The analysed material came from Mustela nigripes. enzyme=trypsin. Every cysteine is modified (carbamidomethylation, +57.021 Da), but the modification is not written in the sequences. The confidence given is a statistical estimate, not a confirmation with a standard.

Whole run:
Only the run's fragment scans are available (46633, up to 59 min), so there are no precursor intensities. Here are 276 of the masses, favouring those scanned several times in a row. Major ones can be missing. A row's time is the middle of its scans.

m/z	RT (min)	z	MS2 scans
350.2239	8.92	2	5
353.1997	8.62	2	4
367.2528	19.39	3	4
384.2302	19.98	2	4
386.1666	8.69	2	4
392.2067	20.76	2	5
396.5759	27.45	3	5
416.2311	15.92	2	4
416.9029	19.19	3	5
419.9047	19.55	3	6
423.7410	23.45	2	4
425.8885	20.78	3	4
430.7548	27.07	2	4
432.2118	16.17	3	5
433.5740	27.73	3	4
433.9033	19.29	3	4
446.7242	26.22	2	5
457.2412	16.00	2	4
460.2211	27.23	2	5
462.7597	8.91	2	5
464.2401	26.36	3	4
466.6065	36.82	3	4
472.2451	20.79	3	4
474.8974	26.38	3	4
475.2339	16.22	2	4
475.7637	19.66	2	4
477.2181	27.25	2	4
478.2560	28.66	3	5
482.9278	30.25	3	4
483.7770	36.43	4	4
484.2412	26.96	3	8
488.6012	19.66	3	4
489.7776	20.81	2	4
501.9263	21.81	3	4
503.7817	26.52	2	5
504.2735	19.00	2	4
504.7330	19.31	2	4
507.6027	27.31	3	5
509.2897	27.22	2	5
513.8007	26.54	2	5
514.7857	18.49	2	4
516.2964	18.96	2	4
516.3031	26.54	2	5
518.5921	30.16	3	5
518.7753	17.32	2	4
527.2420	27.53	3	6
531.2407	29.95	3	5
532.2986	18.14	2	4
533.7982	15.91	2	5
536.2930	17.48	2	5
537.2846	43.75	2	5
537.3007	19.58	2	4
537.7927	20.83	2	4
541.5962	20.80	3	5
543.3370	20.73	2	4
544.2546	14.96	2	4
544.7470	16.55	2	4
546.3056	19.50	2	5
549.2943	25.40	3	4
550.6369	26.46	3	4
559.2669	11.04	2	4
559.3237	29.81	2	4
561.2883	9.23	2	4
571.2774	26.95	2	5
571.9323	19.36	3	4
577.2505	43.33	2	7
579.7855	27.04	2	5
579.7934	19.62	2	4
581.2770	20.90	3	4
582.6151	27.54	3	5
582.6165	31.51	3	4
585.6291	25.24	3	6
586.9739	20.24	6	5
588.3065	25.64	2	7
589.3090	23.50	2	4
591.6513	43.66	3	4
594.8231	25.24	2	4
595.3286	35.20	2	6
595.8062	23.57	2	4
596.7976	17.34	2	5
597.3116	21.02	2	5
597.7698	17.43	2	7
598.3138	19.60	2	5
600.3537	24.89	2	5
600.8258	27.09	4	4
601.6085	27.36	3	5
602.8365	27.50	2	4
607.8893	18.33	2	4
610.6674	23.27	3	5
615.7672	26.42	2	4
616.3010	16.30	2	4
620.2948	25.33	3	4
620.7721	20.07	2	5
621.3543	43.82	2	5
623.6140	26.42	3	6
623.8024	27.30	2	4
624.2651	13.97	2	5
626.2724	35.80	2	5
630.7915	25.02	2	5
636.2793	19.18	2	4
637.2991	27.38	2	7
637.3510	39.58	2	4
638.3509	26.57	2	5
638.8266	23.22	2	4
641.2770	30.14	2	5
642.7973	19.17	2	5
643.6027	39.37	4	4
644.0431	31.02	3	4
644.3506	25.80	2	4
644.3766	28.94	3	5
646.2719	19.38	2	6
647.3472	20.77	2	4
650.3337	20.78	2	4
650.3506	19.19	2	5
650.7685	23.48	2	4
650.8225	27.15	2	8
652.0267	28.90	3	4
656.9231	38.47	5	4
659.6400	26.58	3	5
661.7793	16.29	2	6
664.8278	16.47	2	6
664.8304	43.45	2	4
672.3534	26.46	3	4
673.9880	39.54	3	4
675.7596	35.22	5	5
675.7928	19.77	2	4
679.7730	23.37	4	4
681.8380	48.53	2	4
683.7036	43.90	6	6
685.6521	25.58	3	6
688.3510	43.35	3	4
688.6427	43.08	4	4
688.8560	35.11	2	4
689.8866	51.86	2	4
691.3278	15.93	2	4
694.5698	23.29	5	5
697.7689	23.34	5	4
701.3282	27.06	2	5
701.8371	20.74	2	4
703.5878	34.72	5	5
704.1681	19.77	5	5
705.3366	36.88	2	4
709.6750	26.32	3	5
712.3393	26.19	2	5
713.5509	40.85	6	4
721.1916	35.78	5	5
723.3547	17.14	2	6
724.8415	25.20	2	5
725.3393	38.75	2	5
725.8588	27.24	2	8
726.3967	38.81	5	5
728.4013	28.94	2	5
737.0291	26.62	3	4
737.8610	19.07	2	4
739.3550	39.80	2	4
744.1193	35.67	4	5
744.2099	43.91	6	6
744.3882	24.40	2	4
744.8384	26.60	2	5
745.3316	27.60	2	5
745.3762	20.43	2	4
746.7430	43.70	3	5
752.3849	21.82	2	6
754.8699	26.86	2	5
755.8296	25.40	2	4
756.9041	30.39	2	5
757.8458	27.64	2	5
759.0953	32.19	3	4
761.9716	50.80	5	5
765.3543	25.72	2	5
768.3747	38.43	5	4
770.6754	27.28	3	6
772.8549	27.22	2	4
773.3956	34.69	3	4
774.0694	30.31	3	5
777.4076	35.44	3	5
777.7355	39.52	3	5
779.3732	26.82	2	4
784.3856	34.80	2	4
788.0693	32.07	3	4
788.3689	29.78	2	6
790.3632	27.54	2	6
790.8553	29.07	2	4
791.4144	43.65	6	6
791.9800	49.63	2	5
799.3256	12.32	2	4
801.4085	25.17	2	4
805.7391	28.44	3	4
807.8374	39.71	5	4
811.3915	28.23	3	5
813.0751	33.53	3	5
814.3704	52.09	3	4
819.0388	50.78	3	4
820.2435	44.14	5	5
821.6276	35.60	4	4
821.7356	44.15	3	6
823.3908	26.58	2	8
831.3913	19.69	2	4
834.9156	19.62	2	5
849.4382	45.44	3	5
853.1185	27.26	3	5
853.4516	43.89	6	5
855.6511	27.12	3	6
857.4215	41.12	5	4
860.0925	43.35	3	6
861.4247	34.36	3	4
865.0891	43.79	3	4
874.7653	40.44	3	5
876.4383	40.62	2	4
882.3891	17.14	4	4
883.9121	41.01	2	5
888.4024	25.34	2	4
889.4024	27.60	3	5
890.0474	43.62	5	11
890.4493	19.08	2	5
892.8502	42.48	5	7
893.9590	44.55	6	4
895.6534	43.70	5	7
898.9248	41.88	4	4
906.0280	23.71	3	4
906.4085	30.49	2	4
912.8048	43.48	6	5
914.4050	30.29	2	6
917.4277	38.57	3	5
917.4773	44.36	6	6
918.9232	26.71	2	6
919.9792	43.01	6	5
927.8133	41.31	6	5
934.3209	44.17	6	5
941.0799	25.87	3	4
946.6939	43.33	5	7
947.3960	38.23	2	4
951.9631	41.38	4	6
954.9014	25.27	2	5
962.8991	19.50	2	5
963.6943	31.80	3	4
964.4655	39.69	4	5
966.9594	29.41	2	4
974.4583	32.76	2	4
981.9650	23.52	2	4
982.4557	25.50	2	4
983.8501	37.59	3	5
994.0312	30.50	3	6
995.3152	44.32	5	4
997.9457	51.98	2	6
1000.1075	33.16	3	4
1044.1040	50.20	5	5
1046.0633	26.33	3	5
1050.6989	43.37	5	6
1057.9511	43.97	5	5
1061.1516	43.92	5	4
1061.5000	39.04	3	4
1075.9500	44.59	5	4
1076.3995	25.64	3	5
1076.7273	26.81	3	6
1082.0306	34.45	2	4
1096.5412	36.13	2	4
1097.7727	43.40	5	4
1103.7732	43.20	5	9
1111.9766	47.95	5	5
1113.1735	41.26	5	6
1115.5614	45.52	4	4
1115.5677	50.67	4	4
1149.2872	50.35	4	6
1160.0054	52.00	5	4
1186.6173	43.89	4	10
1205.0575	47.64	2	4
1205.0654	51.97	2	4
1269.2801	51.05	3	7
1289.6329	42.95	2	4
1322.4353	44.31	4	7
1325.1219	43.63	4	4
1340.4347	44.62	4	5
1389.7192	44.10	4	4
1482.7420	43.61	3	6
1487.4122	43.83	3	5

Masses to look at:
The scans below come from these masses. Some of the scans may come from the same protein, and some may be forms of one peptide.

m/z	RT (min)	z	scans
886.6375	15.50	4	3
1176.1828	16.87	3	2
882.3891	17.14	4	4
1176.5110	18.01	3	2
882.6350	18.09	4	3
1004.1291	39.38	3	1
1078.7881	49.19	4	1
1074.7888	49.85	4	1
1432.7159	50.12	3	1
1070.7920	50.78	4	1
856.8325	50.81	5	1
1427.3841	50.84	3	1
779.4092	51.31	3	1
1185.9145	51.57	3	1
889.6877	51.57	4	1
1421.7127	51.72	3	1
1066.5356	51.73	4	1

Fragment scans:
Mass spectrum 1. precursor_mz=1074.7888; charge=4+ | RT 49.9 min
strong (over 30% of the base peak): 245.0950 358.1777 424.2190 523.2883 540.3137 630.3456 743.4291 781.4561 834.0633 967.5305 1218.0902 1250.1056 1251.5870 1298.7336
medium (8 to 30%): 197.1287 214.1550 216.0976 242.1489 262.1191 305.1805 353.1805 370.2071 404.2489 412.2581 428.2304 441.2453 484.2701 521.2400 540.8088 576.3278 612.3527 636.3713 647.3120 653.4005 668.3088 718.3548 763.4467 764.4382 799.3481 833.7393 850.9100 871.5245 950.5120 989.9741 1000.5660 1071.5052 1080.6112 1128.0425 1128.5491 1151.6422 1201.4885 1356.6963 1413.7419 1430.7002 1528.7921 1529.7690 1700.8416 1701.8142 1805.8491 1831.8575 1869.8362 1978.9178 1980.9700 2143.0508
Suggested sequence: QLQAVLQWIAASQFNVPM[Oxidation]LYFMGDDDGQLEKLPEVSAK
How sure: 98%
From: A-kinase anchor protein 4 (AKAP4, A0A8U0MUB6, Mustela putorius)
Fragment assignments: 197.1287 int(VP), 214.1550 a2, 216.0976 int(SQ), 242.1489 b2, 245.0950 int(PM[Oxidation]), 262.1191 int(FN), 305.1805 y3, 353.1805 b3-NH3, 358.1777 int(PM[Oxidation]L), 370.2071 b3, 404.2489 y4, 412.2581 int(LQAV), 424.2190 b4-NH3, 428.2304 int(LQW), 441.2453 b4, 521.2400 int(PM[Oxidation]LY), 523.2883 b5-NH3, 540.3137 b5, 612.3527 y11-H2O++, 630.3456 y6, 636.3713 b6-NH3, 653.4005 b6, 668.3088 int(PM[Oxidation]LYF), 743.4291 y7, 763.4467 b7-H2O, 764.4382 b7-NH3, 781.4561 b7, 799.3481 int(PM[Oxidation]LYFM), 833.7393 y22+++, 850.9100 y16++, 871.5245 y8, 950.5120 b8-NH3, 967.5305 b8, 989.9741 y18++, 1000.5660 y9, 1071.5052 y19++, 1080.6112 b9, 1128.0425 y20++, 1128.5491 y20++ isotope, 1151.6422 b10, 1218.0902 y22-CH4SO++, 1250.1056 y22++, 1298.7336 y12, 1413.7419 y13, 1528.7921 y14, 1700.8416 y16, 1831.8575 y17, 1978.9178 y18

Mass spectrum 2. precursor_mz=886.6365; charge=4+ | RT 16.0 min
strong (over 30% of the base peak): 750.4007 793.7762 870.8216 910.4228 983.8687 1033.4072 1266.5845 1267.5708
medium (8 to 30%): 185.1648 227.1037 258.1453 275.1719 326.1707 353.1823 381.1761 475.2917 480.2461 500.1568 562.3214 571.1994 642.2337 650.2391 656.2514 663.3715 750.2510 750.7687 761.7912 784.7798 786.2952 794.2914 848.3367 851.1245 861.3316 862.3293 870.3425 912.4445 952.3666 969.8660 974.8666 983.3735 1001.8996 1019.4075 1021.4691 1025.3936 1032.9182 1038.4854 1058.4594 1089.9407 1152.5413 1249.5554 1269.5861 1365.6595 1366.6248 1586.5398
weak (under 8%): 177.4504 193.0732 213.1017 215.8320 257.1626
Suggested sequence: CSHDAAM[Oxidation]SQN[Deamidated]HQDSPGPEVIVNNQCSTSSLQK
How sure: 75%
Next best: CSHDAAM[Oxidation]SQNHQ[Deamidated]DSPGPEVIVNNQCSTSSLQK (10%); CSHDAAM[Oxidation]SQ[Deamidated]NHQDSPGPEVIVNNQCSTSSLQK (10%)
Positional isomers that this scan does not fully resolve.
From: A-kinase anchor protein 4 (AKAP4, A0A8U0MUB6, Mustela putorius)
Fragment assignments for the first candidate: 227.1037 int(PE), 257.1626 y2-H2O, 258.1453 y2-NH3, 275.1719 y2, 326.1707 int(PEV), 381.1761 int(PGPE), 475.2917 y4, 480.2461 int(PGPEV), 500.1568 b4, 562.3214 y5, 571.1994 b5, 642.2337 b6, 656.2514 b18+++, 663.3715 y6, 750.4007 y7, 784.7798 b14-H2O++, 793.7762 b14++, 870.8216 b16++, 910.4228 y8, 974.8666 b18-H2O++, 983.8687 b18++, 1021.4691 y9-NH3, 1033.4072 b19++, 1038.4854 y9, 1089.9407 b20++, 1152.5413 y10, 1249.5554 y11-NH3, 1266.5845 y11, 1365.6595 y12, 1586.5398 b14

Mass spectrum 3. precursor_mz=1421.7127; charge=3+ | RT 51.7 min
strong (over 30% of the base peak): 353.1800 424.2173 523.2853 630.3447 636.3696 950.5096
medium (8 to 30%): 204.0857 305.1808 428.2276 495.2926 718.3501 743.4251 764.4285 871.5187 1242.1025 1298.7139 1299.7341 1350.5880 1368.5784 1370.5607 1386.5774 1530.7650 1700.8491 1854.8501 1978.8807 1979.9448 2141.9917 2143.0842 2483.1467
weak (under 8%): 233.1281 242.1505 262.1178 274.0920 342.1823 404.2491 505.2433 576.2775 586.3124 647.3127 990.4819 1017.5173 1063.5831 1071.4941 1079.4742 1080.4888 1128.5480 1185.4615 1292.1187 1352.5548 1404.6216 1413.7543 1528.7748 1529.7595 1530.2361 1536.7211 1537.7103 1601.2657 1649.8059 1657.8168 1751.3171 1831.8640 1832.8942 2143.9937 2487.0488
Against scan 1, the neutral mass is about 33.01 Da lighter. Recurring here: scan 1's y7, y8, y12, y13, y14, y16, y17 and y19++.
Suggested sequence: [Gln->pyro-Glu]-QLQAVLQWIAASQFNVPMLYFMGDDDGQLEKLPEVSAK
How sure: 99%
From: A-kinase anchor protein 4 (AKAP4, A0A8U0MUB6, Mustela putorius)
Fragment assignments: 242.1505 int(LQ), 262.1178 int(FN), 305.1808 y3, 342.1823 int(PML), 353.1800 b3, 404.2491 y4, 424.2173 b4, 428.2276 int(LQW), 495.2926 a5, 505.2433 int(PMLY), 523.2853 b5, 630.3447 y6, 636.3696 b6, 743.4251 y7, 764.4285 b7, 871.5187 y8, 950.5096 b8, 1063.5831 b9, 1071.4941 y19++, 1242.1025 y22++, 1298.7139 y12, 1413.7543 y13, 1528.7748 y14, 1700.8491 y16, 1831.8640 y17, 1979.9448 b35++, 2141.9917 y19, 2483.1467 y22

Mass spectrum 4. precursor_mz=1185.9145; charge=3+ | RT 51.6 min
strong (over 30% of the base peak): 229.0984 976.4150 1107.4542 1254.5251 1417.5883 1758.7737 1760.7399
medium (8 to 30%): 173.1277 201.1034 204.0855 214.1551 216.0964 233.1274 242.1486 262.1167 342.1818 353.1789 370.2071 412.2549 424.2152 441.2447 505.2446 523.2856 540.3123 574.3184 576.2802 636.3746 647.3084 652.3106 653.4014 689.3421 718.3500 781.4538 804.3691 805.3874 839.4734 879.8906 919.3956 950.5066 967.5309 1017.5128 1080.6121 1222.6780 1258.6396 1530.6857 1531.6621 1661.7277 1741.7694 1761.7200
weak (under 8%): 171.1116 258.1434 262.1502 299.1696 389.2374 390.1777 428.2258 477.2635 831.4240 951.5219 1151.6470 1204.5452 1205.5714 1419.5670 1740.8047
Against scan 1, the neutral mass is about 740.40 Da lighter. The peaks in common include scan 1's b3, b4, b5, b6, b7, b8, b9 and b10. Moved by the same mass, divided by the ion's charge: scan 1's y22++ to 879.8906 (y15++ here).
Suggested sequence: QLQAVLQWIAASQFNVPMLYFMGDDDGQLEK
How sure: 99%
From: A-kinase anchor protein 4 (AKAP4, A0A8U0MUB6, Mustela putorius)
Fragment assignments: 171.1116 int(AV), 201.1034 int(PM-CO), 214.1551 a2, 216.0964 int(SQ), 229.0984 int(PM), 242.1486 b2, 258.1434 y2-H2O, 262.1167 int(FN), 299.1696 int(QAV), 342.1818 int(PML), 353.1789 b3-NH3, 370.2071 b3, 389.2374 y3, 390.1777 int(QFN), 412.2549 int(LQAV), 424.2152 b4-NH3, 428.2258 int(LQW), 441.2447 b4, 505.2446 int(PMLY), 523.2856 b5-NH3, 540.3123 b5, 574.3184 y5, 636.3746 b6-NH3, 652.3106 int(PMLYF), 653.4014 b6, 689.3421 y6, 781.4538 b7, 804.3691 y7, 879.8906 y15++, 919.3956 y8, 950.5066 b8-NH3, 967.5309 b8, 976.4150 y9, 1080.6121 b9, 1107.4542 y10, 1151.6470 b10, 1222.6780 b11, 1254.5251 y11, 1417.5883 y12, 1530.6857 y13, 1661.7277 y14, 1758.7737 y15

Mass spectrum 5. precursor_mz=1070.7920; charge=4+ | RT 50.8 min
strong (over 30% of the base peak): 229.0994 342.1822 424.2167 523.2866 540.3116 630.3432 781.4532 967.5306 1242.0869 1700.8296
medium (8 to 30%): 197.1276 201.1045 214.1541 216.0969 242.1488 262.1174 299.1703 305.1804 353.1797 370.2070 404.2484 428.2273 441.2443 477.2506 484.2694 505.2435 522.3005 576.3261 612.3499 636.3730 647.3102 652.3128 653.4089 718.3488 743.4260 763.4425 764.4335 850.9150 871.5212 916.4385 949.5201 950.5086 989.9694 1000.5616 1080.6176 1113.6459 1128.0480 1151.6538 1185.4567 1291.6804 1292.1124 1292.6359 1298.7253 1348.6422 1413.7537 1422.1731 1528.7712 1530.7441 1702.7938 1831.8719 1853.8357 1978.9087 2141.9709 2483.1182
Against scan 1, the neutral mass is about 15.99 Da lighter. Shared peaks include scan 1's y12, y13, y14, y16, y16++, y17, y18++ and y20++. Moved by the same mass, divided by the ion's charge: that scan's y22++ to 1242.0869.
Suggested sequence: QLQAVLQWIAASQFNVPMLYFMGDDDGQLEKLPEVSAK
How sure: 99%
From: A-kinase anchor protein 4 (AKAP4, A0A8U0MUB6, Mustela putorius)
Fragment assignments: 197.1276 int(VP), 201.1045 int(PM-CO), 214.1541 a2, 216.0969 int(SQ), 229.0994 int(PM), 242.1488 b2, 262.1174 int(FN), 299.1703 int(QAV), 305.1804 y3, 342.1822 int(PML), 353.1797 b3-NH3, 370.2070 b3, 404.2484 y4, 424.2167 b4-NH3, 428.2273 int(LQW), 441.2443 b4, 505.2435 int(PMLY), 522.3005 b5-H2O, 523.2866 b5-NH3, 540.3116 b5, 612.3499 y11-H2O++, 630.3432 y6, 636.3730 b6-NH3, 652.3128 int(PMLYF), 743.4260 y7, 763.4425 b7-H2O, 764.4335 b7-NH3, 781.4532 b7, 850.9150 y16++, 871.5212 y8, 916.4385 y17++, 949.5201 b8-H2O, 950.5086 b8-NH3, 967.5306 b8, 989.9694 y18++, 1000.5616 y9, 1080.6176 b9, 1113.6459 y10, 1128.0480 y20++, 1151.6538 b10, 1242.0869 y22++, 1298.7253 y12, 1348.6422 y24++, 1413.7537 y13, 1422.1731 y25++, 1528.7712 y14, 1700.8296 y16, 1831.8719 y17

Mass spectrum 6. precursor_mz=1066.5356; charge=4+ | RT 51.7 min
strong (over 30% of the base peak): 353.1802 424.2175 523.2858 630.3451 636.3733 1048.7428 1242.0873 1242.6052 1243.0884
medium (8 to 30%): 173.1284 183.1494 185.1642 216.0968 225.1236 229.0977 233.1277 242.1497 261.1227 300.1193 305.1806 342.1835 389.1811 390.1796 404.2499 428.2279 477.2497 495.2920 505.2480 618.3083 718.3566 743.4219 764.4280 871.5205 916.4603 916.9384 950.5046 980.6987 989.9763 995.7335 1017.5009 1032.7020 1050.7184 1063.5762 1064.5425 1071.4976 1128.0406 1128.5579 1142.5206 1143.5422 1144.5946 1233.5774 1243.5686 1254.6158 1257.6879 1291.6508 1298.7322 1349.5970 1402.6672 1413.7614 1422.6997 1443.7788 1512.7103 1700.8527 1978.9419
The same neutral mass as scan 3, at another charge and at about the same time. Shared peaks include that scan's y6, y7, y8, y12, y13, y16, y19++ and y22++.
Suggested sequence: [Gln->pyro-Glu]-QLQAVLQWIAASQFNVPMLYFMGDDDGQLEKLPEVSAK
How sure: 99%
From: A-kinase anchor protein 4 (AKAP4, A0A8U0MUB6, Mustela putorius)
Fragment assignments: 216.0968 int(SQ), 225.1236 b2, 229.0977 int(PM), 242.1497 int(LQ), 305.1806 y3, 342.1835 int(PML), 353.1802 b3, 404.2499 y4, 424.2175 b4, 428.2279 int(LQW), 495.2920 a5, 505.2480 int(PMLY), 523.2858 b5, 630.3451 y6, 636.3733 b6, 743.4219 y7, 764.4280 b7, 871.5205 y8, 950.5046 b8, 989.9763 y18++, 1063.5762 b9, 1071.4976 y19++, 1128.0406 y20++, 1233.5774 y22-NH3++, 1242.0873 y22++, 1291.6508 y23++, 1298.7322 y12, 1413.7614 y13, 1700.8527 y16, 1978.9419 y18

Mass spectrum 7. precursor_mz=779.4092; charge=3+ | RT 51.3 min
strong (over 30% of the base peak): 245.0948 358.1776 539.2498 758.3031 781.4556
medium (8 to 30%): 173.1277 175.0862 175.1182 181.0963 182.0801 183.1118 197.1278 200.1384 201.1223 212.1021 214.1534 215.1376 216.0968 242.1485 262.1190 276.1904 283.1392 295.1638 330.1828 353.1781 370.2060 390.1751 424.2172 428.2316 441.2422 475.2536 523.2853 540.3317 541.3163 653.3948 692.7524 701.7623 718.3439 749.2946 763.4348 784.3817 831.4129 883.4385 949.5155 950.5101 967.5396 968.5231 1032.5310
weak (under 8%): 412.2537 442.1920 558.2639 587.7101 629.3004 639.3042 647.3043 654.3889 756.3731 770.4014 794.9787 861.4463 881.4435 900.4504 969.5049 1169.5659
Relative to scan 1, the neutral mass is about 1959.92 Da lighter. Recurring here: scan 1's b2, b3, b4, b6 and b7.
Suggested sequence: QLQAVLQWIAASQFNVPM[Oxidation]LY
How sure: 99%
From: A-kinase anchor protein 4 (AKAP4, A0A8U0MUB6, Mustela putorius)
Fragment assignments: 182.0801 y1, 214.1534 a2, 242.1485 b2, 295.1638 y2, 353.1781 b3-NH3, 358.1776 int(PM[Oxidation]L), 370.2060 b3, 390.1751 int(QFN), 412.2537 int(LQAV), 424.2172 b4-NH3, 441.2422 b4, 475.2536 y4-CH4SO, 523.2853 b5-NH3, 539.2498 y4, 653.3948 b6, 763.4348 b7-H2O, 781.4556 b7, 949.5155 b8-H2O, 950.5101 b8-NH3

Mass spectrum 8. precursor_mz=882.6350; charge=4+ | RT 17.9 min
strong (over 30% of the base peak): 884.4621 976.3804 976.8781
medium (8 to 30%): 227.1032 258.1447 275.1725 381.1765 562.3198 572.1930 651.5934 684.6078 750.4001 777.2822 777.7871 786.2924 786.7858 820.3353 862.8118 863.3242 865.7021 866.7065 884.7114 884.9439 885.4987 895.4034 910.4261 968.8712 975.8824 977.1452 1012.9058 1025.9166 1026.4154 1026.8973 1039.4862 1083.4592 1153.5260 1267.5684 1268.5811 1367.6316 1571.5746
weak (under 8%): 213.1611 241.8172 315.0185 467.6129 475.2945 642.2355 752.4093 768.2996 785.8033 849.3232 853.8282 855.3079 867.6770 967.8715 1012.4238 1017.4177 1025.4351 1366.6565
Suggested sequence: CSHDAAMSQNHQDSPGPEVIVNN[Deamidated]QCSTSSLQK
How sure: 40%
Next best: CSHDAAMSQNHQDSPGPEVIVNNQ[Deamidated]CSTSSLQK (40%); CSHDAAMSQNHQDSPGPEVIVN[Deamidated]NQCSTSSLQK (5%)
Positional isomers that this scan does not fully resolve.
From: A-kinase anchor protein 4 (AKAP4, A0A8U0MUB6, Mustela putorius)
Fragment assignments for the first candidate: 258.1447 y2-NH3, 275.1725 y2, 475.2945 y4, 562.3198 y5, 642.2355 b6, 750.4001 y7, 853.8282 b16-NH3++, 910.4261 y8, 1153.5260 y10, 1267.5684 y11, 1366.6565 y12

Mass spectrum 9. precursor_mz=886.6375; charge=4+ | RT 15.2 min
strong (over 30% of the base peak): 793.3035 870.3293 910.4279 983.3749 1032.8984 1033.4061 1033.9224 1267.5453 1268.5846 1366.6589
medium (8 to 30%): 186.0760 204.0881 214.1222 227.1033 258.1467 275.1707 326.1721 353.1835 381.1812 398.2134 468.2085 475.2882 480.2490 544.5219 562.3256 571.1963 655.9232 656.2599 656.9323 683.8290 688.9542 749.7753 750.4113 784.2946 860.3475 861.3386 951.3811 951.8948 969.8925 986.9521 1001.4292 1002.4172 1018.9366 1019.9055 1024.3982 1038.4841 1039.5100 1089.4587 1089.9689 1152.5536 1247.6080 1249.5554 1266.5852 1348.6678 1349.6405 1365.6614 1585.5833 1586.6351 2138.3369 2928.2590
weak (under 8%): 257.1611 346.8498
Suggested sequence: CSHDAAM[Oxidation]SQNHQDSPGPEVIVNNQCSTSSLQK at M+1
How sure: 90%
From: A-kinase anchor protein 4 (AKAP4, A0A8U0MUB6, Mustela putorius)
Fragment assignments: 227.1033 int(PE), 257.1611 y2-H2O, 258.1467 y2-NH3, 275.1707 y2, 326.1721 int(PEV), 381.1812 int(PGPE), 475.2882 y4, 480.2490 int(PGPEV), 562.3256 y5, 571.1963 b5, 655.9232 b18+++, 656.2599 b18+++ isotope, 688.9542 b19+++, 749.7753 b13++, 750.4113 y7, 784.2946 b14-H2O++, 793.3035 b14++, 861.3386 b16-H2O++, 870.3293 b16++, 910.4279 y8, 983.3749 b18++, 1024.3982 b19-NH3++, 1032.8984 b19++, 1033.4061 b19++ isotope, 1038.4841 y9, 1089.4587 b20++, 1089.9689 b20++ isotope, 1152.5536 y10, 1249.5554 y11-NH3, 1266.5852 y11, 1365.6614 y12, 1366.6589 y12 isotope, 1585.5833 b14

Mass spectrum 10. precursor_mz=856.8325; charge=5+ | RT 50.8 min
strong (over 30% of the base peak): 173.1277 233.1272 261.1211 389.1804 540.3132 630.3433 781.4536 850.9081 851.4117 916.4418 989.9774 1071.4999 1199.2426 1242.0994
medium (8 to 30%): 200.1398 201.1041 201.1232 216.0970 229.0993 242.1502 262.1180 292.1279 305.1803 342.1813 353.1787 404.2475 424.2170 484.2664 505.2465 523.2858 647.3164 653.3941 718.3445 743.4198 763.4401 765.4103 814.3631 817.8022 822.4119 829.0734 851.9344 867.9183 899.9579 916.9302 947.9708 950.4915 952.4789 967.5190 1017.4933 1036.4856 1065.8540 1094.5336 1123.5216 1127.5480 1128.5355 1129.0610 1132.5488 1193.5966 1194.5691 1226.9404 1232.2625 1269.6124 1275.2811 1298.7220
Same neutral mass as scan 5, in a different charge state and at about the same time. Shared peaks include that scan's y4, y6, y7, y12, y16++, y17++, y18++ and y22++.
Suggested sequence: QLQAVLQWIAASQFNVPMLYFMGDDDGQLEKLPEVSAK
How sure: 90%
From: A-kinase anchor protein 4 (AKAP4, A0A8U0MUB6, Mustela putorius)
Fragment assignments: 200.1398 y2-H2O, 201.1232 y2-NH3, 242.1502 b2, 305.1803 y3, 342.1813 int(PML), 353.1787 b3-NH3, 404.2475 y4, 424.2170 b4-NH3, 505.2465 int(PMLY), 523.2858 b5-NH3, 540.3132 b5, 630.3433 y6, 653.3941 b6, 743.4198 y7, 763.4401 b7-H2O, 781.4536 b7, 822.4119 y15++, 850.9081 y16++, 851.4117 y16++ isotope, 916.4418 y17++, 950.4915 b8-NH3, 967.5190 b8, 989.9774 y18++, 1071.4999 y19++, 1242.0994 y22++, 1298.7220 y12

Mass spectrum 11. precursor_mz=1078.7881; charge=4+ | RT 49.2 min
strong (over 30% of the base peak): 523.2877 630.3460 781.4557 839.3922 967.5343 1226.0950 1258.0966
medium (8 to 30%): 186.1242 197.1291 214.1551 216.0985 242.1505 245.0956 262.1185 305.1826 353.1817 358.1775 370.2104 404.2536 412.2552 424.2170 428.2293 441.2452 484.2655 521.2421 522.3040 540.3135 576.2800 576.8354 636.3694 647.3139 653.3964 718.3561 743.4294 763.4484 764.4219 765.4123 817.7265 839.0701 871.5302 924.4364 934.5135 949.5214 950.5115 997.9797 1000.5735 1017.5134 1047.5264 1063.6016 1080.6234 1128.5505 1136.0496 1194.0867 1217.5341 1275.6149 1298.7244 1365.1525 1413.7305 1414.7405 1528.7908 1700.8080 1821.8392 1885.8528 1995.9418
Compared with scan 1, the neutral mass is about 16.00 Da heavier. Shared peaks include scan 1's y4, y6, y7, y8, y9, y12, y14 and y16. Moved by the same mass, divided by the ion's charge: scan 1's y18++ to 997.9797, y20++ to 1136.0496, y22++ to 1258.0966, y22+++ to 839.0701.
Suggested sequence: QLQAVLQWIAASQFNVPM[Oxidation]LYFM[Oxidation]GDDDGQLEKLPEVSAK
How sure: 99%
From: A-kinase anchor protein 4 (AKAP4, A0A8U0MUB6, Mustela putorius)
Fragment assignments: 197.1291 int(VP), 214.1551 a2, 216.0985 int(SQ), 242.1505 b2, 245.0956 int(PM[Oxidation]), 262.1185 int(FN), 305.1826 y3, 353.1817 b3-NH3, 358.1775 int(PM[Oxidation]L), 370.2104 b3, 404.2536 y4, 412.2552 int(LQAV), 424.2170 b4-NH3, 428.2293 int(LQW), 441.2452 b4, 521.2421 int(PM[Oxidation]LY), 522.3040 b5-H2O, 523.2877 b5-NH3, 540.3135 b5, 630.3460 y6, 636.3694 b6-NH3, 653.3964 b6, 743.4294 y7, 763.4484 b7-H2O, 764.4219 b7-NH3, 781.4557 b7, 839.0701 y22+++, 871.5302 y8, 924.4364 y17++, 949.5214 b8-H2O, 950.5115 b8-NH3, 967.5343 b8, 997.9797 y18++, 1000.5735 y9, 1063.6016 b9-NH3, 1080.6234 b9, 1136.0496 y20++, 1226.0950 y22-CH4SO++, 1258.0966 y22++, 1298.7244 y12, 1528.7908 y14, 1700.8080 y16, 1821.8392 y32-NH3++, 1995.9418 b35-NH3++

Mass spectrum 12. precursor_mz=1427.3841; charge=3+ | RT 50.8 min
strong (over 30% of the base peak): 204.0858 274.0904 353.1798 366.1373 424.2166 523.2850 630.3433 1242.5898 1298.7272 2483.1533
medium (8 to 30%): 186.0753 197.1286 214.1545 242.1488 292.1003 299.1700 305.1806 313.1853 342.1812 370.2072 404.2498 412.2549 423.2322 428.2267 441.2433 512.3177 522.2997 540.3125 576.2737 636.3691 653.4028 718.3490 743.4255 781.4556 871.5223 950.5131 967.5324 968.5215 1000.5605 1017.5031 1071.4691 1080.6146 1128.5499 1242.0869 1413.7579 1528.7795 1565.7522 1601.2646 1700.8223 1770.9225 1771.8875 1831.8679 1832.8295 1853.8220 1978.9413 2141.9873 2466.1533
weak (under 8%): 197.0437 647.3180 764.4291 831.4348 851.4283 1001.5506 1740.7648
Same neutral mass as scan 10, in a different charge state and at about the same time. Recurring here: scan 10's b7, b8, y3, y4, y6, y7, y12 and y22++.
Suggested sequence: QLQAVLQWIAASQFNVPMLYFMGDDDGQLEKLPEVSAK
How sure: 99%
From: A-kinase anchor protein 4 (AKAP4, A0A8U0MUB6, Mustela putorius)
Fragment assignments: 197.1286 int(VP), 214.1545 a2, 242.1488 b2, 299.1700 int(QAV), 305.1806 y3, 313.1853 int(LQA), 342.1812 int(PML), 353.1798 b3-NH3, 370.2072 b3, 404.2498 y4, 412.2549 int(LQAV), 423.2322 b4-H2O, 424.2166 b4-NH3, 428.2267 int(LQW), 441.2433 b4, 512.3177 a5, 522.2997 b5-H2O, 523.2850 b5-NH3, 540.3125 b5, 630.3433 y6, 636.3691 b6-NH3, 653.4028 b6, 743.4255 y7, 764.4291 b7-NH3, 781.4556 b7, 871.5223 y8, 950.5131 b8-NH3, 967.5324 b8, 1000.5605 y9, 1080.6146 b9, 1242.0869 y22++, 1242.5898 y22++ isotope, 1298.7272 y12, 1413.7579 y13, 1528.7795 y14, 1700.8223 y16, 1831.8679 y17, 1978.9413 y18, 2141.9873 y19, 2466.1533 y22-NH3, 2483.1533 y22

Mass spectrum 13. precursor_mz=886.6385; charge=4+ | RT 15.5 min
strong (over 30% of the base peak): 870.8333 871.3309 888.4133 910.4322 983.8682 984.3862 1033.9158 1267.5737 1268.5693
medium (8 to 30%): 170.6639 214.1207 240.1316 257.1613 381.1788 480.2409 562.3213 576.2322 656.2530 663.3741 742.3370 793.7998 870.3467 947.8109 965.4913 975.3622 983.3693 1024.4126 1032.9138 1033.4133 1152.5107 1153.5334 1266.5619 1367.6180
Suggested sequence: CSHDAAM[Oxidation]SQNHQDSPGPEVIVNNQCSTSSLQK at M+1
How sure: 30%
Next best: CSHDAAM[Oxidation]SQN[Deamidated]HQDSPGPEVIVNNQCSTSSLQK (10%); CSHDAAM[Oxidation]SQNHQDSPGPEVIVNN[Deamidated]QCSTSSLQK (5%)
Deamidation and a 13C precursor both add about 1 Da.
From: A-kinase anchor protein 4 (AKAP4, A0A8U0MUB6, Mustela putorius), if the peptide is right
Fragment assignments for the first candidate: 257.1613 y2-H2O, 562.3213 y5, 663.3741 y6, 910.4322 y8, 983.3693 b18++, 983.8682 b18++ isotope, 1024.4126 b19-NH3++, 1032.9138 b19++, 1033.4133 b19++ isotope, 1033.9158 b19++ 2nd isotope, 1152.5107 y10, 1266.5619 y11, 1267.5737 y11 isotope, 1268.5693 y11 2nd isotope

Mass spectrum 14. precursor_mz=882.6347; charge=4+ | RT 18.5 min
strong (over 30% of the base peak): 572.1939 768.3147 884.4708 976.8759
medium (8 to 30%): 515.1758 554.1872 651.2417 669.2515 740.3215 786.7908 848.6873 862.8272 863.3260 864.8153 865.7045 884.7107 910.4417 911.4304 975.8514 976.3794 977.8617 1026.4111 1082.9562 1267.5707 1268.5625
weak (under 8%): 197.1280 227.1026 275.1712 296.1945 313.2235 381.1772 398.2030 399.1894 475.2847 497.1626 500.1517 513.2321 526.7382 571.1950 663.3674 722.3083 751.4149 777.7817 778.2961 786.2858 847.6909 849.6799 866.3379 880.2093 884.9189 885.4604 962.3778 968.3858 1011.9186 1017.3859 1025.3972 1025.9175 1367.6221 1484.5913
Suggested sequence: CSHDAAMSQN[Deamidated]HQDSPGPEVIVNNQCSTSSLQK
How sure: 55%
Next best: CSHDAAMSQNHQ[Deamidated]DSPGPEVIVNNQCSTSSLQK (10%); CSHDAAMSQ[Deamidated]NHQDSPGPEVIVNNQCSTSSLQK (10%); CSHDAAMSQNHQDSPGPEVIVN[Deamidated]NQCSTSSLQK (5%)
Positional isomers that this scan does not fully resolve.
From: A-kinase anchor protein 4 (AKAP4, A0A8U0MUB6, Mustela putorius), if the peptide is right
Fragment assignments for the first candidate: 275.1712 y2, 475.2847 y4, 500.1517 b4, 571.1950 b5, 663.3674 y6, 862.8272 b16++, 863.3260 b16++ isotope, 910.4417 y8, 975.8514 b18++, 1025.3972 b19++

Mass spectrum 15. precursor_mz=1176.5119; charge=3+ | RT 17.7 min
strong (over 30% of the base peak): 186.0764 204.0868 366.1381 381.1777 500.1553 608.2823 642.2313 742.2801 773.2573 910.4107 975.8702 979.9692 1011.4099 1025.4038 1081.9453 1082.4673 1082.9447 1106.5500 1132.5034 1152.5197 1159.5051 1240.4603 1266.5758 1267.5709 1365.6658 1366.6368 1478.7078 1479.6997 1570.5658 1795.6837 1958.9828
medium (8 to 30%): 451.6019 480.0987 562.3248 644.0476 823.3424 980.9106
Suggested sequence: CSHDAAMSQN[Deamidated]HQDSPGPEVIVNNQCSTSSLQK
How sure: 75%
Next best: CSHDAAMSQ[Deamidated]NHQDSPGPEVIVNNQCSTSSLQK (10%)
Positional isomers that this scan does not fully resolve.
From: A-kinase anchor protein 4 (AKAP4, A0A8U0MUB6, Mustela putorius)
Fragment assignments for the first candidate: 381.1777 int(PGPE), 500.1553 b4, 562.3248 y5, 642.2313 b6, 742.2801 b13++, 773.2573 b7, 975.8702 b18++, 1025.4038 b19++, 1081.9453 b20++, 1152.5197 y10, 1240.4603 b11, 1266.5758 y11, 1267.5709 y11 isotope, 1365.6658 y12, 1478.7078 y13, 1479.6997 y13 isotope, 1570.5658 b14

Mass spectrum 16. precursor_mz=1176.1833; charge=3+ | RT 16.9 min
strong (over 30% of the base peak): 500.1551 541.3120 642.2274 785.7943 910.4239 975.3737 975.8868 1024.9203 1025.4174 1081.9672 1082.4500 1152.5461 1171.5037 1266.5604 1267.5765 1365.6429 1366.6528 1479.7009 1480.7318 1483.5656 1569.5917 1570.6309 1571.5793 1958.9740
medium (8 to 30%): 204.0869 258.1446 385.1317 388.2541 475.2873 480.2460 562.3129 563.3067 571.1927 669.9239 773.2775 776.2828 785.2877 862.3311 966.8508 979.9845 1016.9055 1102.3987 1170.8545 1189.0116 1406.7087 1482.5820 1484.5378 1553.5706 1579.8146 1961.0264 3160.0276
Suggested sequence: CSHDAAMSQNHQDSPGPEVIVNNQCSTSSLQK
How sure: 99%
From: A-kinase anchor protein 4 (AKAP4, A0A8U0MUB6, Mustela putorius)
Fragment assignments: 258.1446 y2-NH3, 385.1317 b3, 388.2541 y3, 475.2873 y4, 480.2460 int(PGPEV), 500.1551 b4, 562.3129 y5, 571.1927 b5, 642.2274 b6, 773.2775 b7, 776.2828 b14-H2O++, 785.2877 b14++, 785.7943 b14++ isotope, 862.3311 b16++, 910.4239 y8, 966.8508 b18-NH3++, 975.3737 b18++, 1024.9203 b19++, 1102.3987 b10, 1152.5461 y10, 1266.5604 y11, 1365.6429 y12, 1366.6528 y12 isotope, 1569.5917 b14

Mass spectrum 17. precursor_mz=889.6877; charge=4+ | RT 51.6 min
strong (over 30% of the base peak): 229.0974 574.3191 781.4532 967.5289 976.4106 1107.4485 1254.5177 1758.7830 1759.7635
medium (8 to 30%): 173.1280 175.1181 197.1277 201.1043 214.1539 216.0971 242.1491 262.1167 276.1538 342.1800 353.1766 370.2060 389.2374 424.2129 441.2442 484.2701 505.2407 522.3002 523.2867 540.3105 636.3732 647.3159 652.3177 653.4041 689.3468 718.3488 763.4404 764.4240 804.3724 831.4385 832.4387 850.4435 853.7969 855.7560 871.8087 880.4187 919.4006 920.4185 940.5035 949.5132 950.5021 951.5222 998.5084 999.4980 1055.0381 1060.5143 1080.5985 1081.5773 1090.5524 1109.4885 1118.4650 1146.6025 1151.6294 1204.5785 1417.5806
The same neutral mass as scan 4, in a different charge state and at about the same time. The peaks in common include that scan's y6, y7, y8, y9, y10, y11, y12 and y15.
Suggested sequence: QLQAVLQWIAASQFNVPMLYFMGDDDGQLEK
How sure: 99%
From: A-kinase anchor protein 4 (AKAP4, A0A8U0MUB6, Mustela putorius)
Fragment assignments: 197.1277 int(VP), 201.1043 int(PM-CO), 214.1539 a2, 216.0971 int(SQ), 229.0974 int(PM), 242.1491 b2, 262.1167 int(FN), 276.1538 y2, 342.1800 int(PML), 353.1766 b3-NH3, 370.2060 b3, 389.2374 y3, 424.2129 b4-NH3, 441.2442 b4, 522.3002 b5-H2O, 523.2867 b5-NH3, 540.3105 b5, 574.3191 y5, 636.3732 b6-NH3, 652.3177 int(PMLYF), 653.4041 b6, 689.3468 y6, 763.4404 b7-H2O, 764.4240 b7-NH3, 781.4532 b7, 804.3724 y7, 919.4006 y8, 920.4185 y16-H2O++, 949.5132 b8-H2O, 950.5021 b8-NH3, 967.5289 b8, 976.4106 y9, 1080.5985 b9, 1107.4485 y10, 1151.6294 b10, 1254.5177 y11, 1417.5806 y12, 1758.7830 y15

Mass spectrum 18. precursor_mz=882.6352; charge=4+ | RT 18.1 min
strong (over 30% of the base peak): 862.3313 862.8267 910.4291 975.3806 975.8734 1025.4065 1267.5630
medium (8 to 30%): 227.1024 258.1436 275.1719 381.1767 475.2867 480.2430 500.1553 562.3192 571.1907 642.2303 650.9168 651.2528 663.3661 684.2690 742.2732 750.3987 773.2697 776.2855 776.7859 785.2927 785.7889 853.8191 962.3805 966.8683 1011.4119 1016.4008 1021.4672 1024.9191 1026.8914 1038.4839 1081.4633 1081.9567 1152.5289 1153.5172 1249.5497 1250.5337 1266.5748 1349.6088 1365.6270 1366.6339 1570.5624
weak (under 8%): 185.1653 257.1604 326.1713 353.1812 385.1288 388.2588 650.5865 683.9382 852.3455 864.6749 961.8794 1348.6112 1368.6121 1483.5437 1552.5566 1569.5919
Compared with scan 16, this peptide measures about 0.98 Da heavier. Shared peaks include that scan's b6, b7, y3, y4, y5, y8, y10 and y11. Moved by the same mass, divided by the ion's charge: scan 16's b14 to 1570.5624, b14++ to 785.7889, b16++ to 862.8267, b18++ to 975.8734, b19++ to 1025.4065.
Suggested sequence: CSHDAAMSQN[Deamidated]HQDSPGPEVIVNNQCSTSSLQK
How sure: 60%
Next best: CSHDAAMSQNHQ[Deamidated]DSPGPEVIVNNQCSTSSLQK (10%); CSHDAAMSQ[Deamidated]NHQDSPGPEVIVNNQCSTSSLQK (10%); CSHDAAMSQNHQDSPGPEVIVNN[Deamidated]QCSTSSLQK (5%)
Positional isomers that this scan does not fully resolve.
From: A-kinase anchor protein 4 (AKAP4, A0A8U0MUB6, Mustela putorius)
Fragment assignments for the first candidate: 227.1024 int(PE), 257.1604 y2-H2O, 258.1436 y2-NH3, 275.1719 y2, 326.1713 int(PEV), 381.1767 int(PGPE), 385.1288 b3, 388.2588 y3, 475.2867 y4, 480.2430 int(PGPEV), 500.1553 b4, 562.3192 y5, 571.1907 b5, 642.2303 b6, 650.9168 b18+++, 651.2528 b18+++ isotope, 663.3661 y6, 683.9382 b19+++, 684.2690 b19+++ isotope, 742.2732 b13++, 750.3987 y7, 773.2697 b7, 776.7859 b14-H2O++, 785.7889 b14++, 853.8191 b16-H2O++, 862.8267 b16++, 910.4291 y8, 966.8683 b18-H2O++, 975.8734 b18++, 1016.4008 b19-H2O++, 1021.4672 y9-NH3, 1025.4065 b19++, 1038.4839 y9, 1081.9567 b20++, 1152.5289 y10, 1249.5497 y11-NH3, 1266.5748 y11, 1348.6112 y12-NH3, 1349.6088 y12-NH3 isotope, 1483.5437 b13, 1552.5566 b14-H2O, 1570.5624 b14

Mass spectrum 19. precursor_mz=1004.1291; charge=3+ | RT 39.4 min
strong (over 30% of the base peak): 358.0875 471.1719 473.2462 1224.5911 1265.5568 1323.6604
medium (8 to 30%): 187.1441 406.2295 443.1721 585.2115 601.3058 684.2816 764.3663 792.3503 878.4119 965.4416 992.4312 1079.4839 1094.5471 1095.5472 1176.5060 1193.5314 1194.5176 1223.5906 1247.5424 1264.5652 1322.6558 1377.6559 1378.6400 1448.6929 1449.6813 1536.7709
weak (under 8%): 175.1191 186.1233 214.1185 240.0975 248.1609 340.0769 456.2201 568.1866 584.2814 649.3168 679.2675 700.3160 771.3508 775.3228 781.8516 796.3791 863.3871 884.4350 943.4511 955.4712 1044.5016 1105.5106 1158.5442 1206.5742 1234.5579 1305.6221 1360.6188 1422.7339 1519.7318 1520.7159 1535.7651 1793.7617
Suggested sequence: YSNN[Deamidated]GAALAELEEQAALANNSNYQPGGSR
How sure: 80%
Next best: YSN[Deamidated]NGAALAELEEQAALANNSNYQPGGSR (15%)
Positional isomers that this scan does not fully resolve.
From: A-kinase anchor protein 4 (AKAP4, A0A8U0MUB6, Mustela putorius)
Fragment assignments for the first candidate: 175.1191 y1, 456.2201 y5-NH3, 473.2462 y5, 584.2814 y6-NH3, 601.3058 y6, 679.2675 b7, 764.3663 y7, 775.3228 b8-NH3, 792.3503 b8, 863.3871 b9, 878.4119 y8, 965.4416 y9, 992.4312 b10, 1079.4839 y10, 1105.5106 b11, 1176.5060 y11-NH3, 1193.5314 y11, 1234.5579 b12, 1247.5424 y12-NH3, 1264.5652 y12, 1360.6188 y13-NH3, 1377.6559 y13, 1448.6929 y14, 1519.7318 y15

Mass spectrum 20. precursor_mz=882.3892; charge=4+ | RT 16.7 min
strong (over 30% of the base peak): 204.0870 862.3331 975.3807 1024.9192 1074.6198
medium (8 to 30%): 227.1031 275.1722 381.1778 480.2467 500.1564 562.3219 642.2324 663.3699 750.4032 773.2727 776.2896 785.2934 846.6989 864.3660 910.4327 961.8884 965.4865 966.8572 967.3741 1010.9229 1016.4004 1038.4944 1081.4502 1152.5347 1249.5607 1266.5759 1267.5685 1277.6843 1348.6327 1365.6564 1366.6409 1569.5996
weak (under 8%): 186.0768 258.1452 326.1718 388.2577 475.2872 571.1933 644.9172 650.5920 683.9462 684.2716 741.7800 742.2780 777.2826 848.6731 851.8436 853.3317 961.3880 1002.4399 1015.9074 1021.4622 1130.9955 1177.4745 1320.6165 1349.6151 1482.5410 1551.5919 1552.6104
Same neutral mass as scan 16, in a different charge state and at about the same time. The peaks in common include that scan's b19++, y3, y4, y5, y8, y10, y11 and y12.
Suggested sequence: CSHDAAMSQNHQDSPGPEVIVNNQCSTSSLQK
How sure: 99%
From: A-kinase anchor protein 4 (AKAP4, A0A8U0MUB6, Mustela putorius)
Fragment assignments: 227.1031 int(PE), 258.1452 y2-NH3, 275.1722 y2, 326.1718 int(PEV), 381.1778 int(PGPE), 388.2577 y3, 475.2872 y4, 480.2467 int(PGPEV), 500.1564 b4, 562.3219 y5, 571.1933 b5, 642.2324 b6, 650.5920 b18+++, 663.3699 y6, 684.2716 b12++, 741.7800 b13++, 742.2780 b13++ isotope, 750.4032 y7, 773.2727 b7, 776.2896 b14-H2O++, 785.2934 b14++, 853.3317 b16-H2O++, 862.3331 b16++, 910.4327 y8, 966.8572 b18-NH3++, 975.3807 b18++, 1015.9074 b19-H2O++, 1016.4004 b19-NH3++, 1021.4622 y9-NH3, 1024.9192 b19++, 1038.4944 y9, 1081.4502 b20++, 1130.9955 b21++, 1152.5347 y10, 1249.5607 y11-NH3, 1266.5759 y11, 1267.5685 y11 isotope, 1348.6327 y12-NH3, 1365.6564 y12, 1482.5410 b13, 1551.5919 b14-H2O, 1569.5996 b14

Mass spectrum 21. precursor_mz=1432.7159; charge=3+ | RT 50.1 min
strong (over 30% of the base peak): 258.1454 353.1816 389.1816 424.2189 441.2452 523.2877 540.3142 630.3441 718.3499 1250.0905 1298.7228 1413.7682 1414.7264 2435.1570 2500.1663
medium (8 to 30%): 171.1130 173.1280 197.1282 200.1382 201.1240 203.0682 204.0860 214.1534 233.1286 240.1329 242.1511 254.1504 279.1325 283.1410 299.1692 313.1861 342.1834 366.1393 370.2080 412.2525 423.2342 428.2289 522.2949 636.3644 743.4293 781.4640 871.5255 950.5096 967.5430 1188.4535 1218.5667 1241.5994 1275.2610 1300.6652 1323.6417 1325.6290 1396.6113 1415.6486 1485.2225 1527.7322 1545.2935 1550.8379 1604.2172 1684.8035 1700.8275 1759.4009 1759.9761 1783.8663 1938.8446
The same neutral mass as scan 1, in a different charge state and at about the same time. Recurring here: scan 1's b8, y6, y7, y8, y12, y13, y16 and y22++.
Suggested sequence: QLQAVLQWIAASQFNVPM[Oxidation]LYFMGDDDGQLEKLPEVSAK
How sure: 55%
Next best: QLQAVLQWIAASQFNVPMLYFM[Oxidation]GDDDGQLEKLPEVSAK (35%)
Positional isomers that this scan does not fully resolve.
From: A-kinase anchor protein 4 (AKAP4, A0A8U0MUB6, Mustela putorius)
Fragment assignments for the first candidate: 171.1130 int(AV), 197.1282 int(VP), 200.1382 y2-H2O, 201.1240 y2-NH3, 214.1534 a2, 242.1511 b2, 258.1454 y5-H2O++, 299.1692 int(QAV), 313.1861 int(LQA), 353.1816 b3-NH3, 370.2080 b3, 412.2525 int(LQAV), 423.2342 b4-H2O, 424.2189 b4-NH3, 428.2289 int(LQW), 441.2452 b4, 523.2877 b5-NH3, 540.3142 b5, 630.3441 y6, 636.3644 b6-NH3, 743.4293 y7, 781.4640 b7, 871.5255 y8, 950.5096 b8-NH3, 967.5430 b8, 1250.0905 y22++, 1298.7228 y12, 1413.7682 y13, 1485.2225 y26-H2O++, 1700.8275 y16

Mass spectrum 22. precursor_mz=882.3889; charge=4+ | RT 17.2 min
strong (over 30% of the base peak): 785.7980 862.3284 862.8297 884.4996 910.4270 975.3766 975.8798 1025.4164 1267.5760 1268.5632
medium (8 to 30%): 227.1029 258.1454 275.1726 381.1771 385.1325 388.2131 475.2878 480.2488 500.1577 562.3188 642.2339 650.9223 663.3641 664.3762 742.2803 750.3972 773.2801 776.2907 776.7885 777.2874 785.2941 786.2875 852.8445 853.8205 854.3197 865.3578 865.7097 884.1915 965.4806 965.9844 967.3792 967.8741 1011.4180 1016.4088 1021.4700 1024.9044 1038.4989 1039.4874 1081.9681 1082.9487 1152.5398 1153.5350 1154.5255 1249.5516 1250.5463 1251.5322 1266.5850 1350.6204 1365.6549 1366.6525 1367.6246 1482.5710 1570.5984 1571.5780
The same precursor as scan 20 and at about the same time. Recurring here: scan 20's y5, y6, y7, y8, y9, y10, y11 and y12.
Suggested sequence: CSHDAAMSQNHQDSPGPEVIVNNQCSTSSLQK
How sure: 99%
From: A-kinase anchor protein 4 (AKAP4, A0A8U0MUB6, Mustela putorius)
Fragment assignments: 258.1454 y2-NH3, 275.1726 y2, 381.1771 int(PGPE), 385.1325 b3, 475.2878 y4, 480.2488 int(PGPEV), 500.1577 b4, 562.3188 y5, 642.2339 b6, 663.3641 y6, 750.3972 y7, 773.2801 b7, 776.2907 b14-H2O++, 776.7885 b14-NH3++, 777.2874 b14-NH3++ isotope, 785.2941 b14++, 785.7980 b14++ isotope, 853.8205 b16-NH3++, 854.3197 b16-NH3++ isotope, 862.3284 b16++, 862.8297 b16++ isotope, 910.4270 y8, 975.3766 b18++, 1016.4088 b19-NH3++, 1021.4700 y9-NH3, 1024.9044 b19++, 1038.4989 y9, 1152.5398 y10, 1153.5350 y10 isotope, 1249.5516 y11-NH3, 1250.5463 y11-NH3 isotope, 1266.5850 y11, 1365.6549 y12, 1366.6525 y12 isotope, 1482.5710 b13

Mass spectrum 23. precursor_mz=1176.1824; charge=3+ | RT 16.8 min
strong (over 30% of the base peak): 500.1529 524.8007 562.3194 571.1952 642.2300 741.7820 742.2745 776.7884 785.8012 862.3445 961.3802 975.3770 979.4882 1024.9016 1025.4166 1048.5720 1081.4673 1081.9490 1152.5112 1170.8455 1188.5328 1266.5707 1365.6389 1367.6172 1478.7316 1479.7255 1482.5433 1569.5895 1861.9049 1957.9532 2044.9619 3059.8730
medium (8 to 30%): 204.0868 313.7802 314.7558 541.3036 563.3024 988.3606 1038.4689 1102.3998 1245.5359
The same neutral mass as scan 22, at another charge and at about the same time. Shared peaks include that scan's b6, b13, b16++, b18++, b19++, y5, y11 and y12.
Suggested sequence: CSHDAAMSQNHQDSPGPEVIVNNQCSTSSLQK
How sure: 90%
From: A-kinase anchor protein 4 (AKAP4, A0A8U0MUB6, Mustela putorius)
Fragment assignments: 500.1529 b4, 562.3194 y5, 571.1952 b5, 642.2300 b6, 741.7820 b13++, 776.7884 b14-NH3++, 862.3445 b16++, 975.3770 b18++, 979.4882 y18++, 988.3606 b9, 1024.9016 b19++, 1038.4689 y9, 1081.4673 b20++, 1102.3998 b10, 1152.5112 y10, 1266.5707 y11, 1365.6389 y12, 1478.7316 y13, 1479.7255 y13 isotope, 1482.5433 b13, 1569.5895 b14, 1957.9532 y18, 2044.9619 y19

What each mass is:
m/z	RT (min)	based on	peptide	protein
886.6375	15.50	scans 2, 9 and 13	CSHDAAM[Oxidation]SQNHQDSPGPEVIVNNQCSTSSLQK at M+1	AKAP4
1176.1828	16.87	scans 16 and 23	CSHDAAMSQNHQDSPGPEVIVNNQCSTSSLQK	AKAP4
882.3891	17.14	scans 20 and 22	CSHDAAMSQNHQDSPGPEVIVNNQCSTSSLQK	AKAP4
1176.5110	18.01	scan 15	CSHDAAMSQN[Deamidated]HQDSPGPEVIVNNQCSTSSLQK (site uncertain)	AKAP4
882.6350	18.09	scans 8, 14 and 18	CSHDAAMSQN[Deamidated]HQDSPGPEVIVNNQCSTSSLQK (site uncertain)	AKAP4
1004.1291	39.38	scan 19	YSNN[Deamidated]GAALAELEEQAALANNSNYQPGGSR (site uncertain)	AKAP4
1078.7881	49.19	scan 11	QLQAVLQWIAASQFNVPM[Oxidation]LYFM[Oxidation]GDDDGQLEKLPEVSAK	AKAP4
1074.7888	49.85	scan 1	QLQAVLQWIAASQFNVPM[Oxidation]LYFMGDDDGQLEKLPEVSAK	AKAP4
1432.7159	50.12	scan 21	QLQAVLQWIAASQFNVPM[Oxidation]LYFMGDDDGQLEKLPEVSAK (site uncertain)	AKAP4
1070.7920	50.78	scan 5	QLQAVLQWIAASQFNVPMLYFMGDDDGQLEKLPEVSAK	AKAP4
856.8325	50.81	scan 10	QLQAVLQWIAASQFNVPMLYFMGDDDGQLEKLPEVSAK	AKAP4
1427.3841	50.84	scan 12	QLQAVLQWIAASQFNVPMLYFMGDDDGQLEKLPEVSAK	AKAP4
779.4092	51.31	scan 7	QLQAVLQWIAASQFNVPM[Oxidation]LY	AKAP4
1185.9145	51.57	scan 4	QLQAVLQWIAASQFNVPMLYFMGDDDGQLEK	AKAP4
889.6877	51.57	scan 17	QLQAVLQWIAASQFNVPMLYFMGDDDGQLEK	AKAP4
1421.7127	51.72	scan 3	[Gln->pyro-Glu]-QLQAVLQWIAASQFNVPMLYFMGDDDGQLEKLPEVSAK	AKAP4
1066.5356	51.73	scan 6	[Gln->pyro-Glu]-QLQAVLQWIAASQFNVPMLYFMGDDDGQLEKLPEVSAK	AKAP4

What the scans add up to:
- Scans 1, 2, 3, 4, 5, 6, 7, 8, 9, 10, 11, 12, 15, 16, 17, 18, 19, 20, 21, 22 and 23: 5 peptides of A-kinase anchor protein 4 (AKAP4, A0A8U0MUB6, Mustela putorius). These scans cover residues 705-803 of its 847 residues. Scans 13 and 14 may belong here too.